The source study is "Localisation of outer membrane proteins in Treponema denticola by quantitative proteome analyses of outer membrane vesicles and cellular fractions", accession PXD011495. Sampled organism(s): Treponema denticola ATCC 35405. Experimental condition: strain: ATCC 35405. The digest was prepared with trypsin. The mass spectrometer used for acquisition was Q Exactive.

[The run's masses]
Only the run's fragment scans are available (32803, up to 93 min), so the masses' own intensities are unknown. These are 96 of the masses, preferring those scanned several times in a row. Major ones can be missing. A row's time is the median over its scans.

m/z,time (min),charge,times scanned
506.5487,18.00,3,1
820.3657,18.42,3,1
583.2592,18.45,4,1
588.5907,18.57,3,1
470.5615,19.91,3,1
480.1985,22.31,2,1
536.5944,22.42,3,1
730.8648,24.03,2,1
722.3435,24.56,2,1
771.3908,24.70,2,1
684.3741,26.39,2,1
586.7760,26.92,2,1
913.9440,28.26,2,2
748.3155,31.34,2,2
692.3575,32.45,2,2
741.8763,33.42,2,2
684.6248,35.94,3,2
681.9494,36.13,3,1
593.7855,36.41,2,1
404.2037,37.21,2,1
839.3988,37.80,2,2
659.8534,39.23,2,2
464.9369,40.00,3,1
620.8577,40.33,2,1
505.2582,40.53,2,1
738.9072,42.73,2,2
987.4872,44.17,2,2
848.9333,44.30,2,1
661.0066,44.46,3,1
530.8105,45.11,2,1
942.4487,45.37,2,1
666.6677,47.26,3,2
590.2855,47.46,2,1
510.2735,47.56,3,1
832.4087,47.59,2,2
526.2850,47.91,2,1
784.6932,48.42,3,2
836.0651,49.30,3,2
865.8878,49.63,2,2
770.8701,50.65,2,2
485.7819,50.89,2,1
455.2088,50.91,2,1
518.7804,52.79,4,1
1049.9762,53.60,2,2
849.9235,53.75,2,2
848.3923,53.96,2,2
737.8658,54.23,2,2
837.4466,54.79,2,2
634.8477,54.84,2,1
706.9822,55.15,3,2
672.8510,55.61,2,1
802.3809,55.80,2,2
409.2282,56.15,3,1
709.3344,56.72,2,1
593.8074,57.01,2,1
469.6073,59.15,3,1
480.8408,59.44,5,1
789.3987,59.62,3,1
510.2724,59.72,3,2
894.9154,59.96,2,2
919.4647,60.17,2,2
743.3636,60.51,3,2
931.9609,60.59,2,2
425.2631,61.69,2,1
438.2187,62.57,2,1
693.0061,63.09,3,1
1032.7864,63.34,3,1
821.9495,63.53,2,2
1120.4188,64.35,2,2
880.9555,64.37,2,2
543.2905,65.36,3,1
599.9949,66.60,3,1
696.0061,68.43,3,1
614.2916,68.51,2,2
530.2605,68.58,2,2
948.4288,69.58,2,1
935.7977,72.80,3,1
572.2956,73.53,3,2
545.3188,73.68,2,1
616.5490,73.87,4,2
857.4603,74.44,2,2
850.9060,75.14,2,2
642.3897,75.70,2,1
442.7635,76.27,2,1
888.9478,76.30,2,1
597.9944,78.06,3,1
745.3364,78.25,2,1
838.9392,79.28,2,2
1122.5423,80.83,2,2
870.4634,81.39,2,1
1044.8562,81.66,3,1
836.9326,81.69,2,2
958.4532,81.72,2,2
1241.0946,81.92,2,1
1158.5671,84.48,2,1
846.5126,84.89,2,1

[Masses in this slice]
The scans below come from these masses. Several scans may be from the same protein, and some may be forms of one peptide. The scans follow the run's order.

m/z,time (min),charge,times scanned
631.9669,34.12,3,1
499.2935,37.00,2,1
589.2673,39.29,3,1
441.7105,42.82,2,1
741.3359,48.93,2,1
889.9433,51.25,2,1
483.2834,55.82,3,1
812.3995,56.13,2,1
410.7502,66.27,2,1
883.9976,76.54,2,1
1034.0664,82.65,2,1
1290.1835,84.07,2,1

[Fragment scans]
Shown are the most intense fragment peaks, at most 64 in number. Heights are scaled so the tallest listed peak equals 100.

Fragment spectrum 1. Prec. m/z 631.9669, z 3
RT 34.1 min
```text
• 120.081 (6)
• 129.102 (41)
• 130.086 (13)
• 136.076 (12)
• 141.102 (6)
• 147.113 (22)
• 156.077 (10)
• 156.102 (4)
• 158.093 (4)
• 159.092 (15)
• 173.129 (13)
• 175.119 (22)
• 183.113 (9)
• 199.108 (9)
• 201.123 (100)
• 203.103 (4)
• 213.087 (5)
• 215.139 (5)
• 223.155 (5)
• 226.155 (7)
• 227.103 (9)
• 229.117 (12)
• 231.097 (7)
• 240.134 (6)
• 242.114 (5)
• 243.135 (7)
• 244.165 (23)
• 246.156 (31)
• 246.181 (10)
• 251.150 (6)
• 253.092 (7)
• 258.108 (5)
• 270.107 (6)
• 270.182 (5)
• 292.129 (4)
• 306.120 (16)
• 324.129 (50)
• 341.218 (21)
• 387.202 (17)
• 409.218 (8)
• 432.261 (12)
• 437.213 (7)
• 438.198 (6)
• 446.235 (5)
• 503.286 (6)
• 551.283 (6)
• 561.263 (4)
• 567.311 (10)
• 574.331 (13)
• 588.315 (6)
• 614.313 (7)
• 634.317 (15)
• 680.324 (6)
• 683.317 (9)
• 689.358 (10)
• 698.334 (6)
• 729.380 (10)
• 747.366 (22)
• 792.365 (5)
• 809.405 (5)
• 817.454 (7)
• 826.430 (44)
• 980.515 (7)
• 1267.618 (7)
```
Explained peaks: 147.113 -> y1 +K; 432.261 -> y3 +ER; 574.331 -> y5 +AA; 689.358 -> y6 +D; 817.454 -> y7 +K; 980.515 -> y8 +Y; 1267.618 -> y11 +GTE; 634.317 -> y11++; 747.366 -> y13++ +PE; 229.117 -> b2 +DL; 129.102 -> y1-H2O; 130.086 -> y1-NH3; 201.123 -> a2; 258.108 -> DAA internal; 270.107 -> GDP internal; 136.076 -> imm. Y
Candidate: DLGDPEGTEYKDAAERK [very strong, 99%]

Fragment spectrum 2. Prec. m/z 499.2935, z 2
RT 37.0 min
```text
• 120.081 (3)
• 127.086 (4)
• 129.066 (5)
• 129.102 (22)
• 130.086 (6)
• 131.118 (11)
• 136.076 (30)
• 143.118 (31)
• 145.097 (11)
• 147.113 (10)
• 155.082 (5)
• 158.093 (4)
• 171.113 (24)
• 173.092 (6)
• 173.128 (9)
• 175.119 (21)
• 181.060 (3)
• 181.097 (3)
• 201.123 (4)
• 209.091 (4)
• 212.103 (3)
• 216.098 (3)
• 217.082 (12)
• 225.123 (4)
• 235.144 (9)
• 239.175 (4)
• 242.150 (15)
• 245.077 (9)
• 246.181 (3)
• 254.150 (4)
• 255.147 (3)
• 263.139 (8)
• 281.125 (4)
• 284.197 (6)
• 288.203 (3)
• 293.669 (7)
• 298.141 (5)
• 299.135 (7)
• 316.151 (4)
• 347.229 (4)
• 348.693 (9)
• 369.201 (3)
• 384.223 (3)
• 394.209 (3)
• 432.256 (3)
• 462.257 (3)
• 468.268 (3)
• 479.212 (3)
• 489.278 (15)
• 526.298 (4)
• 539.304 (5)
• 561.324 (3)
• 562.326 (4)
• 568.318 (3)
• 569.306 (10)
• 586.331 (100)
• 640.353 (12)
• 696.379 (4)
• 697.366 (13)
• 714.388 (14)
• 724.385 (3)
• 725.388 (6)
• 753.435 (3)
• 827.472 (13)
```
Explained peaks: 175.119 -> y1 +R; 288.203 -> y2 +I; 432.256 -> y4 +GS; 489.278 -> y5 +G; 586.331 -> y6 +P; 293.669 -> y6++; 714.388 -> y7 +Q; 827.472 -> y8 +I; 171.113 -> b2 +AV; 284.197 -> b3 +I; 158.093 -> y1-NH3; 568.318 -> y6-H2O; 569.306 -> y6-NH3; 696.379 -> y7-H2O; 697.366 -> y7-NH3; 348.693 -> y7-H2O++; 143.118 -> a2; 127.086 -> PG-CO internal; 155.082 -> PG internal; 173.128 -> SI-CO internal; 201.123 -> SI internal; 212.103 -> PGG internal; 242.150 -> IQ internal; 299.135 -> PGGS internal
Candidate: AVIQPGGSIR [very strong, 99%]

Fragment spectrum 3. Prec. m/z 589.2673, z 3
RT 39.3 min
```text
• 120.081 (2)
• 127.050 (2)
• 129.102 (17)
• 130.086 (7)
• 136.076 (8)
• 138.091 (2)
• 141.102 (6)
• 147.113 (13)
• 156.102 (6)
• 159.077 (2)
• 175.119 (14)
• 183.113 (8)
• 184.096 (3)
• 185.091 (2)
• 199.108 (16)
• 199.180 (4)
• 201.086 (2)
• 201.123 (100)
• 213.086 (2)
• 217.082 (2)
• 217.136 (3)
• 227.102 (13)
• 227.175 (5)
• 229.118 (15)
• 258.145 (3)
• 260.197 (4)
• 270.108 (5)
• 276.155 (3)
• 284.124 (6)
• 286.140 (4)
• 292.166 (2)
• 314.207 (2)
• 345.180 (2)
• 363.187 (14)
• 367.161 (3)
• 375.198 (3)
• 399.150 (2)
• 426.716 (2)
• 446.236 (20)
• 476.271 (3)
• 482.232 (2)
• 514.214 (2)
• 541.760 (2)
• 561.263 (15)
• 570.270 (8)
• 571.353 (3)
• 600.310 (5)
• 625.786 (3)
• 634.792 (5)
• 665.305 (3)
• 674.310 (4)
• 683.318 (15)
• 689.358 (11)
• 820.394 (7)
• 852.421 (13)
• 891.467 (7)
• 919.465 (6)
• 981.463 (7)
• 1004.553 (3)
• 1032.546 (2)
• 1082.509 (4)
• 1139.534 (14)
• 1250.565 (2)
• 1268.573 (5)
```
Compared with scan 1, this peptide measures about 128.10 Da lighter. The peaks in common include that scan's b2. Shifted by that mass: that scan's y5 to 446.236 (y4 here), y6 to 561.263 (y5 here), y7 to 689.358 (y6 here), y8 to 852.421 (y7 here), y11 to 1139.534 (y10 here).
Explained peaks: 175.119 -> y1 +R; 375.198 -> y3 +AE; 446.236 -> y4 +A; 561.263 -> y5 +D; 689.358 -> y6 +K; 345.180 -> y6++; 852.421 -> y7 +Y; 426.716 -> y7++; 981.463 -> y8 +E; 1082.509 -> y9 +T; 541.760 -> y9++; 1139.534 -> y10 +G; 570.270 -> y10++; 1268.573 -> y11 +E; 634.792 -> y11++; 683.318 -> y12++ +P; 229.118 -> b2 +DL; 286.140 -> b3 +G; 482.232 -> y8-H2O++; 1250.565 -> y11-H2O; 625.786 -> y11-H2O++; 674.310 -> y12-H2O++; 201.123 -> a2; 258.145 -> a3; 159.077 -> GT internal; 185.091 -> DP-CO internal; 199.108 -> PE-CO internal; 201.086 -> AE internal; 213.086 -> DP internal; 227.102 -> PE internal; 270.108 -> GDP internal; 284.124 -> PEG internal; 292.166 -> YK internal; 399.150 -> GDPE internal; 514.214 -> PEGTE internal; 136.076 -> imm. Y
Candidate: DLGDPEGTEYKDAAER [very strong, 99%]

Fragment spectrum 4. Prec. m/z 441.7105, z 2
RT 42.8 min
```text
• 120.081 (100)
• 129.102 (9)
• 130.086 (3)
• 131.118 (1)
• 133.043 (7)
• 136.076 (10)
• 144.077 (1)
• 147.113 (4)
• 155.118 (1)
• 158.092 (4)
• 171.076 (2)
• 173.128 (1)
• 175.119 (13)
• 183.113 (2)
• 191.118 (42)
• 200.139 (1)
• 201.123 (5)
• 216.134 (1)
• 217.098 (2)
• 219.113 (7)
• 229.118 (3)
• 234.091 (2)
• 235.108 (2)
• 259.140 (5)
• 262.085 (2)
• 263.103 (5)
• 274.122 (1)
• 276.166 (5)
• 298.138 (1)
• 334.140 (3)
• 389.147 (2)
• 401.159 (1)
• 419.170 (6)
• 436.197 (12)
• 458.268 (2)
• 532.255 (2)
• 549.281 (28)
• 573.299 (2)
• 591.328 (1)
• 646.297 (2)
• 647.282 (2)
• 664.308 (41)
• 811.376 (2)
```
Explained peaks: 175.119 -> y1 +R; 276.166 -> y2 +T; 436.197 -> y3 +C(+57.02); 549.281 -> y4 +L; 664.308 -> y5 +D; 811.376 -> y6 +F; 219.113 -> b2 +AF; 334.140 -> b3 +D; 158.092 -> y1-NH3; 259.140 -> y2-NH3; 419.170 -> y3-NH3; 532.255 -> y4-NH3; 646.297 -> y5-H2O; 647.282 -> y5-NH3; 191.118 -> a2; 201.123 -> DL-CO internal; 229.118 -> DL internal; 234.091 -> C(+57.02)T-CO internal; 235.108 -> FD-CO internal; 262.085 -> C(+57.02)T internal; 263.103 -> FD internal; 274.122 -> LC(+57.02) internal; 389.147 -> DLC(+57.02) internal; 120.081 -> imm. F; 133.043 -> imm. C(cam)
Candidate: AFDLC(+57.02)TR [very strong, 99%]

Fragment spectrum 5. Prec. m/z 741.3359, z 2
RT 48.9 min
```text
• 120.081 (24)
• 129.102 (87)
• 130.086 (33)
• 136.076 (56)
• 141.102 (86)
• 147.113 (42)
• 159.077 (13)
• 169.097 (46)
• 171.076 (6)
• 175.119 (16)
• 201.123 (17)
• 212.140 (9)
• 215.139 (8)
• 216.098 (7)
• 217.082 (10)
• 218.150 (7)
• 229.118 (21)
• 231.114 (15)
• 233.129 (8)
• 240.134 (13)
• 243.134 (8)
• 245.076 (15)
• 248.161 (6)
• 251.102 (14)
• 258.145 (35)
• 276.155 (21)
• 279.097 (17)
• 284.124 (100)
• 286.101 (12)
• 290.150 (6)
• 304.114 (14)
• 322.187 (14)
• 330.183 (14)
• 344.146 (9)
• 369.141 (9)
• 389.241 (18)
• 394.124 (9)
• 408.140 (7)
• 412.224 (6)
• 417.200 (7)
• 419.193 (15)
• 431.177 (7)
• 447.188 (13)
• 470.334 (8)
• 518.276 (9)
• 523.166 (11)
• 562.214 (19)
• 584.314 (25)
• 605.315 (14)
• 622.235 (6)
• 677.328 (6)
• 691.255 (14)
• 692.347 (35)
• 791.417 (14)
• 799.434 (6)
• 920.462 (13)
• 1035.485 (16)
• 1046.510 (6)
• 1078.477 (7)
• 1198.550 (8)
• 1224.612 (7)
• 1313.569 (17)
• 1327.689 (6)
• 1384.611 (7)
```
Explained peaks: 147.113 -> y1 +K; 276.155 -> y2 +E; 389.241 -> y3 +I; 605.315 -> y5 +SE; 692.347 -> y6 +S; 791.417 -> y7 +V; 920.462 -> y8 +E; 1035.485 -> y9 +D; 1198.550 -> y10 +Y; 1313.569 -> y11 +D; 1384.611 -> y12 +A; 169.097 -> b2 +PA; 284.124 -> b3 +D; 447.188 -> b4 +Y; 562.214 -> b5 +D; 691.255 -> b6 +E; 129.102 -> y1-H2O; 130.086 -> y1-NH3; 258.145 -> y2-H2O; 141.102 -> a2; 419.193 -> a4; 201.123 -> EV-CO internal; 215.139 -> EI-CO internal; 217.082 -> SE internal; 229.118 -> EV internal; 243.134 -> EI internal; 245.076 -> DE internal; 251.102 -> DY-CO internal; 279.097 -> DY internal; 286.101 -> SSE-H2O internal; 304.114 -> SSE internal; 344.146 -> DEV internal; 394.124 -> DYD internal; 408.140 -> YDE internal; 417.200 -> SSEI internal; 431.177 -> DEVS internal; 523.166 -> DYDE internal; 136.076 -> imm. Y
Candidate: PADYDEVSSEIEK [very strong, 99%]

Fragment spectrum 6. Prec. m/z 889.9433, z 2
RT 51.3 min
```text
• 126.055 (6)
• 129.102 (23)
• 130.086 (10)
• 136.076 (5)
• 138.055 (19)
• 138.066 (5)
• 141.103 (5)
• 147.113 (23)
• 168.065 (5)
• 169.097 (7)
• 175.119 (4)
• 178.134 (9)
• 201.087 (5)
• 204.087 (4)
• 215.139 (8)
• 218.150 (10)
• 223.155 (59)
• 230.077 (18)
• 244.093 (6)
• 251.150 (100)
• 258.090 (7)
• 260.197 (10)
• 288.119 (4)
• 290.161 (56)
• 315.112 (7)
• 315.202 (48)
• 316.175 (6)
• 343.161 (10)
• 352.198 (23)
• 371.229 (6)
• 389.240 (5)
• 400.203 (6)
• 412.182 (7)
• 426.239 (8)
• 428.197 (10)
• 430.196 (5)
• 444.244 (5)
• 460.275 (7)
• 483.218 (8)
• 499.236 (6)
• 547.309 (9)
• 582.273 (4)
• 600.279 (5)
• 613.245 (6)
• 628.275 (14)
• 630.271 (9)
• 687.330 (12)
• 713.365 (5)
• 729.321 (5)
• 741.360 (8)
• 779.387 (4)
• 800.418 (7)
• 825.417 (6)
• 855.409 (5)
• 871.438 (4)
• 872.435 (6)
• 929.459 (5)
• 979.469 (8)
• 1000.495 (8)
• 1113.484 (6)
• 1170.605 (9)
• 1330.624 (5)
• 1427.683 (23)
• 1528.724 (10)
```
Explained peaks: 147.113 -> y1 +K; 218.150 -> y2 +A; 315.202 -> y3 +P; 444.244 -> y4 +E; 687.330 -> y6 +NE; 800.418 -> y7 +I; 929.459 -> y8 +E; 1000.495 -> y9 +A; 1170.605 -> y11 +GL; 1330.624 -> y12 +C(+57.02); 1427.683 -> y13 +P; 1528.724 -> y14 +T; 251.150 -> b2 +HL; 352.198 -> b3 +T; 779.387 -> b7; 979.469 -> b9 +AE; 129.102 -> y1-H2O; 130.086 -> y1-NH3; 426.239 -> y4-H2O; 223.155 -> a2; 141.103 -> PA-CO internal; 169.097 -> PA internal; 201.087 -> AE internal; 215.139 -> LT internal; 244.093 -> NE internal; 258.090 -> PC(+57.02) internal; 315.112 -> PC(+57.02)G internal; 428.197 -> PC(+57.02)GL internal; 499.236 -> PC(+57.02)GLA internal; 628.275 -> PC(+57.02)GLAE internal
Candidate: HLTPC(+57.02)GLAEINEEPAK [very strong, 99%]

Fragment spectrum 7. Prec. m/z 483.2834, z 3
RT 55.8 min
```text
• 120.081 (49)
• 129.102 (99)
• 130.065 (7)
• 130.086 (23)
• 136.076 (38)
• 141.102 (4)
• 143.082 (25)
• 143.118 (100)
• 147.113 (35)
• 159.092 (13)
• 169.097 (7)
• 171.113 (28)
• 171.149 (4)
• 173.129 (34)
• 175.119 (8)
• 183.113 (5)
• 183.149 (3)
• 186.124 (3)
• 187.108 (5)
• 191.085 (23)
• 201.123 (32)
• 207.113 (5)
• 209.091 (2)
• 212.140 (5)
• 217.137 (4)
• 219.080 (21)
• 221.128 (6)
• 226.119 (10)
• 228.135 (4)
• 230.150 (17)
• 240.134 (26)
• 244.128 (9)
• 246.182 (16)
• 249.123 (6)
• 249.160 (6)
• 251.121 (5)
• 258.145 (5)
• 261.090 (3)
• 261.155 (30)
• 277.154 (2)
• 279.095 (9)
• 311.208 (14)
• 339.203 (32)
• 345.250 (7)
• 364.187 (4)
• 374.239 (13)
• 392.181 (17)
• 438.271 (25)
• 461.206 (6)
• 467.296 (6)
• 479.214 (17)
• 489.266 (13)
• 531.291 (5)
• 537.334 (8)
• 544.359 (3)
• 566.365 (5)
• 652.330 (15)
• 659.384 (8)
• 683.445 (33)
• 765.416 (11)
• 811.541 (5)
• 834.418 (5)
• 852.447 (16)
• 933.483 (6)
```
Explained peaks: 147.113 -> y1 +K; 246.182 -> y2 +V; 345.250 -> y3 +V; 173.129 -> y3++; 683.445 -> y7; 811.541 -> y8 +K; 171.113 -> b2 +AV; 258.145 -> b3 +S; 933.483 -> b9; 129.102 -> y1-H2O; 130.086 -> y1-NH3; 240.134 -> b3-H2O; 143.118 -> a2; 230.150 -> a3; 339.203 -> PAAV internal; 438.271 -> PAAVV internal; 120.081 -> imm. F
Candidate: AVSMFTKPAAVVVK [very strong, 99%]

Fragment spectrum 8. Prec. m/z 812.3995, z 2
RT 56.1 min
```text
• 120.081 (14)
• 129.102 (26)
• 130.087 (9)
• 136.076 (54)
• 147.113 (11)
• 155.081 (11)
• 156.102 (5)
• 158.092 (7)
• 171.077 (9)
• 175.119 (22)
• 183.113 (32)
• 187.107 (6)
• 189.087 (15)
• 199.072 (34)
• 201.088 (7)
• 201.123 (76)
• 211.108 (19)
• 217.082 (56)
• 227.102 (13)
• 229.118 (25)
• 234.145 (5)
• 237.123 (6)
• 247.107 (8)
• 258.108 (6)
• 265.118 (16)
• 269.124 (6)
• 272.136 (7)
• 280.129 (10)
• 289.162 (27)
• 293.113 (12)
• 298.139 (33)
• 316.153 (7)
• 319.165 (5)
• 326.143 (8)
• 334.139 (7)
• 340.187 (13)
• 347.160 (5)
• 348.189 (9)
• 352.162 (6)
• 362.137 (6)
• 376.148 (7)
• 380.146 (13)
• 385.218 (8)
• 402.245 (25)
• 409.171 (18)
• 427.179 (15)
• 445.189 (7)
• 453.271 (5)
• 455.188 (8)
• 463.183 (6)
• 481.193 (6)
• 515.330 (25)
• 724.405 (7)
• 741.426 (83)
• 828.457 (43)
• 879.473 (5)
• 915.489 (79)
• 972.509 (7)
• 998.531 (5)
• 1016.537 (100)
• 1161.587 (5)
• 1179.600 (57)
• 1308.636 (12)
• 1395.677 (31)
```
Explained peaks: 175.119 -> y1 +R; 289.162 -> y3 +GG; 402.245 -> y4 +L; 515.330 -> y5 +I; 741.426 -> y7 +PE; 828.457 -> y8 +S; 915.489 -> y9 +S; 1016.537 -> y10 +T; 1179.600 -> y11 +Y; 1308.636 -> y12 +E; 1395.677 -> y13 +S; 229.118 -> b2 +EV; 316.153 -> b3 +S; 445.189 -> b4 +E; 158.092 -> y1-NH3; 272.136 -> y3-NH3; 385.218 -> y4-NH3; 724.405 -> y7-NH3; 998.531 -> y10-H2O; 1161.587 -> y11-H2O; 211.108 -> b2-H2O; 298.139 -> b3-H2O; 427.179 -> b4-H2O; 201.123 -> a2; 171.077 -> TS-H2O internal; 187.107 -> VS internal; 189.087 -> TS internal; 199.072 -> SE-H2O internal; 217.082 -> SE internal; 227.102 -> PE internal; 237.123 -> YT-CO internal; 247.107 -> YT-H2O internal; 265.118 -> YT internal; 293.113 -> EY internal; 340.187 -> PEI internal; 362.137 -> SEY-H2O internal; 380.146 -> SEY internal; 453.271 -> PEIL internal; 481.193 -> SEYT internal; 136.076 -> imm. Y
Candidate: EVSEYTSSPEILGGR [very strong, 99%]

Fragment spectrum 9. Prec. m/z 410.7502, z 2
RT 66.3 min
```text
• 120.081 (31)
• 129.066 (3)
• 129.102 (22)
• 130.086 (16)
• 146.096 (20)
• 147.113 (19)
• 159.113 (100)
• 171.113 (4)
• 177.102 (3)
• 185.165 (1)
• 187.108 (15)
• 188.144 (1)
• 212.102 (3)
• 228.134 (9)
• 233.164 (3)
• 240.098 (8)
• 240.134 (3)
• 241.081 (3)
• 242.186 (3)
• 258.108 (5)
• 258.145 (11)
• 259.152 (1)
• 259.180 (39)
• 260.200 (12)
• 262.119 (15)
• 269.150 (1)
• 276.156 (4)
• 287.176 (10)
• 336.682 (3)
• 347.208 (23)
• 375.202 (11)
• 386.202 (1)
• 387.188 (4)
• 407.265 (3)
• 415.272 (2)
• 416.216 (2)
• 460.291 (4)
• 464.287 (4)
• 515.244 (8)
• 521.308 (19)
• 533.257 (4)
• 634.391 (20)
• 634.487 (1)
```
Explained peaks: 147.113 -> y1 +K; 260.200 -> y2 +L; 407.265 -> y3 +F; 464.287 -> y4 +G; 521.308 -> y5 +G; 634.391 -> y6 +L; 187.108 -> b2 +SV; 129.102 -> y1-H2O; 130.086 -> y1-NH3; 242.186 -> y2-H2O; 159.113 -> a2; 171.113 -> LG internal; 228.134 -> LGG internal; 262.119 -> GGF internal; 375.202 -> LGGF internal; 120.081 -> imm. F
Candidate: SVLGGFLK [very strong, 99%]

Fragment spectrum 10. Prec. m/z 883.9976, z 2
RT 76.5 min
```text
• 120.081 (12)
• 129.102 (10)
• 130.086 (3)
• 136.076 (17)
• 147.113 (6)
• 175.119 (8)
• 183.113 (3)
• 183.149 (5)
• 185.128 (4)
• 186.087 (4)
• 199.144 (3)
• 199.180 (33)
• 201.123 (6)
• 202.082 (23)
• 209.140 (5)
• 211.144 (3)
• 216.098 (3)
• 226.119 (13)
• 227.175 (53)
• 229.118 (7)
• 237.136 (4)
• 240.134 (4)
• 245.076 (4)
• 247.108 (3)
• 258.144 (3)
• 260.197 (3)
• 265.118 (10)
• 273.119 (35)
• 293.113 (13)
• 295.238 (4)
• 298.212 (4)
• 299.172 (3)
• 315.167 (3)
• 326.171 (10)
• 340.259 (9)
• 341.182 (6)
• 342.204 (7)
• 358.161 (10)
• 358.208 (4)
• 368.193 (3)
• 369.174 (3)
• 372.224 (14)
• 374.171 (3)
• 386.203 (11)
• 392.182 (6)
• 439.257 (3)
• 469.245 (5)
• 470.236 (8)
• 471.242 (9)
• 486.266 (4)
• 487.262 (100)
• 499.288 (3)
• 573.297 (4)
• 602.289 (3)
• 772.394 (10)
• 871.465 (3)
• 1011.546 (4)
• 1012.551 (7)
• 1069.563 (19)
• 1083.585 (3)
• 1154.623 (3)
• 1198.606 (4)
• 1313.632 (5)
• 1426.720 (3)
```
Explained peaks: 147.113 -> y1 +K; 372.224 -> y3 +PQ; 486.266 -> y4 +N; 573.297 -> y5 +S; 1011.546 -> y9; 202.082 -> b2 +SN; 273.119 -> b3 +A; 386.203 -> b4 +I; 499.288 -> b5 +L; 129.102 -> y1-H2O; 130.086 -> y1-NH3; 258.144 -> y2-NH3; 469.245 -> y4-NH3; 368.193 -> b4-H2O; 369.174 -> b4-NH3; 358.208 -> a4; 240.134 -> AAP internal; 298.212 -> AIL internal; 299.172 -> NAI internal; 315.167 -> LSN internal; 326.171 -> PID internal; 342.204 -> IDL internal; 439.257 -> PIDL internal; 1012.551 -> y9 M+1
Candidate: SNAILLAAPIDLSNPQK as its M+2 isotope [very strong, 98%]
Looks chimeric with: LLILDEPTVGIDPQSR, 2+, precursor 883.49. Ions: 175.119 -> y1; 227.175 -> b2; 340.259 -> b3; 487.262 -> y4; 602.289 -> y5; 772.394 -> y7; 871.465 -> y8; 1069.563 -> y10; 1198.606 -> y11; 1313.632 -> y12; 1426.720 -> y13

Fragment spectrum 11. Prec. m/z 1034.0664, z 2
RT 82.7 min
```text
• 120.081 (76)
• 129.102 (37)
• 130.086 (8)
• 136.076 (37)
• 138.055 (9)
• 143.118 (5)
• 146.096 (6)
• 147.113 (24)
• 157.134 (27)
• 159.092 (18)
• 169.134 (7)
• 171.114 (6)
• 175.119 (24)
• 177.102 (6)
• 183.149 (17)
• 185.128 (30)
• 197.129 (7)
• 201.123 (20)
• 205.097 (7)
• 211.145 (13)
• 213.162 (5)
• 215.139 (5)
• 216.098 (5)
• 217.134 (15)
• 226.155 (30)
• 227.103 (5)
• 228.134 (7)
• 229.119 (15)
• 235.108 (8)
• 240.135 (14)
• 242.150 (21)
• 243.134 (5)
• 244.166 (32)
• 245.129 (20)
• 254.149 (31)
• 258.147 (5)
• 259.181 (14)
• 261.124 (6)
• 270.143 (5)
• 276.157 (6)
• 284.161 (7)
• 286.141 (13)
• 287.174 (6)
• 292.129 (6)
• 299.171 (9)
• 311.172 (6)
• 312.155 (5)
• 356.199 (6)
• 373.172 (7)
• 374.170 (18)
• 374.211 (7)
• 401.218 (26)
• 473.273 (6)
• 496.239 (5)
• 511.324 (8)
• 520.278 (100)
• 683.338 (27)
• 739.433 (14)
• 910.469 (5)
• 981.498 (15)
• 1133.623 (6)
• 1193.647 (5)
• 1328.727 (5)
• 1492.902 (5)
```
Explained peaks: 147.113 -> y1 +K; 276.157 -> y2 +E; 520.278 -> y4 +PF; 683.338 -> y5 +Y; 910.469 -> y7 +NL; 981.498 -> y8 +A; 1193.647 -> y10 +VI; 185.128 -> b2 +AL; 242.150 -> b3 +G; 129.102 -> y1-H2O; 130.086 -> y1-NH3; 258.147 -> y2-H2O; 157.134 -> a2; 143.118 -> LG-CO internal; 171.114 -> LG internal; 177.102 -> GF-CO internal; 201.123 -> ID-CO internal; 205.097 -> GF internal; 213.162 -> IV internal; 217.134 -> PF-CO internal; 228.134 -> NL internal; 229.119 -> ID internal; 235.108 -> FS internal; 245.129 -> PF internal; 261.124 -> YP internal; 286.141 -> GID internal; 292.129 -> GFS internal; 299.171 -> IAN internal; 373.172 -> SGID internal; 374.170 -> PFE internal; 120.081 -> imm. F; 136.076 -> imm. Y
Candidate: ALGFSGIDIVIANLYPFEK [strong, 95%]

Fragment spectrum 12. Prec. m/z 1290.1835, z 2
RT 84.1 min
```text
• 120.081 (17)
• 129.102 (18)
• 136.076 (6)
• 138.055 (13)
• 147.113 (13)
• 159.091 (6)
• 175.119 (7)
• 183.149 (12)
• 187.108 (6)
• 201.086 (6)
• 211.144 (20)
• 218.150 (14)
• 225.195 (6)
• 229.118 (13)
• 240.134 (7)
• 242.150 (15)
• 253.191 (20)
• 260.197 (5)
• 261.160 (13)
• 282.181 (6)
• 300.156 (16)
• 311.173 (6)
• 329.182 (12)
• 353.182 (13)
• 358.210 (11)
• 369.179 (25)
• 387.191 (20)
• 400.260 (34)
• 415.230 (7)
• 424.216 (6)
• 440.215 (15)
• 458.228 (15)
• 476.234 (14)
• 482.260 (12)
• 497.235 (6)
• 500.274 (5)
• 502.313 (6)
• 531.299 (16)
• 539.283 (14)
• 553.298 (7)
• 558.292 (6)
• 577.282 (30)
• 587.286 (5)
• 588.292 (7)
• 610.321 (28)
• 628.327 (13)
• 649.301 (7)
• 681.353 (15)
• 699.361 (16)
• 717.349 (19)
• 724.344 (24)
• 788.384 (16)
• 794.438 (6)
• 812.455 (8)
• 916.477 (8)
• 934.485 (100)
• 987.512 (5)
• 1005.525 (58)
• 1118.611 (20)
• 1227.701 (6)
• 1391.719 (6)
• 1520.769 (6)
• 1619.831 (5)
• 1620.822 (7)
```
Explained peaks: 147.113 -> y1 +K; 218.150 -> y2 +A; 476.234 -> y4 +EE; 577.282 -> y5 +T; 724.344 -> y6 +F; 934.485 -> y8 +PL; 1005.525 -> y9 +A; 1118.611 -> y10 +I; 1391.719 -> y12 +C(+57.02)I; 1520.769 -> y13 +E; 1619.831 -> y14 +V; 387.191 -> b4; 458.228 -> b5 +A; 628.327 -> b7 +LG; 699.361 -> b8 +A; 812.455 -> b9 +L; 129.102 -> y1-H2O; 329.182 -> y3-H2O; 916.477 -> y8-H2O; 987.512 -> y9-H2O; 240.134 -> b3-H2O; 369.179 -> b4-H2O; 440.215 -> b5-H2O; 553.298 -> b6-H2O; 610.321 -> b7-H2O; 681.353 -> b8-H2O; 794.438 -> b9-H2O; 183.149 -> PL-CO internal; 187.108 -> SV internal; 201.086 -> EA internal; 211.144 -> PL internal; 229.118 -> VE internal; 242.150 -> ALG internal; 261.160 -> LF internal; 282.181 -> IAP internal; 300.156 -> VEA internal; 358.210 -> PLF internal; 717.349 -> PLFTEE internal; 120.081 -> imm. F; 1620.822 -> y14 M+1
Candidate: ASVEALGALFVEC(+57.02)IIAPLFTEEAK as its M+1 isotope [very strong, 99%]

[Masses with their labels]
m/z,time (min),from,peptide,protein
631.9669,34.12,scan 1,DLGDPEGTEYKDAAERK,purH
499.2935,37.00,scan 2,AVIQPGGSIR,purH
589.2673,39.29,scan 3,DLGDPEGTEYKDAAER,purH
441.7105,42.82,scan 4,AFDLC(+57.02)TR,purH
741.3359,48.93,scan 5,PADYDEVSSEIEK,purH
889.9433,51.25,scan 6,HLTPC(+57.02)GLAEINEEPAK,purH
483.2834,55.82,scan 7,AVSMFTKPAAVVVK,purH
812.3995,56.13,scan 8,EVSEYTSSPEILGGR,purH
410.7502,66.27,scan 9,SVLGGFLK,purH
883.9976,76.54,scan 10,SNAILLAAPIDLSNPQK as its M+2 isotope,purH
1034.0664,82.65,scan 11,ALGFSGIDIVIANLYPFEK,purH
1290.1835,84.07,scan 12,ASVEALGALFVEC(+57.02)IIAPLFTEEAK as its M+1 isotope,purH

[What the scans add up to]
- Scans 1, 2, 3, 4, 5, 6, 7, 8, 9, 10, 11 and 12: 12 peptides of Bifunctional purine biosynthesis protein PurH (purH, Q73LG8). These scans cover residues 47-61, 87-105, 145-157, 173-179, 260-289, 329-352, 379-386, 390-406, 427-443 and 499-508 of its 533 residues.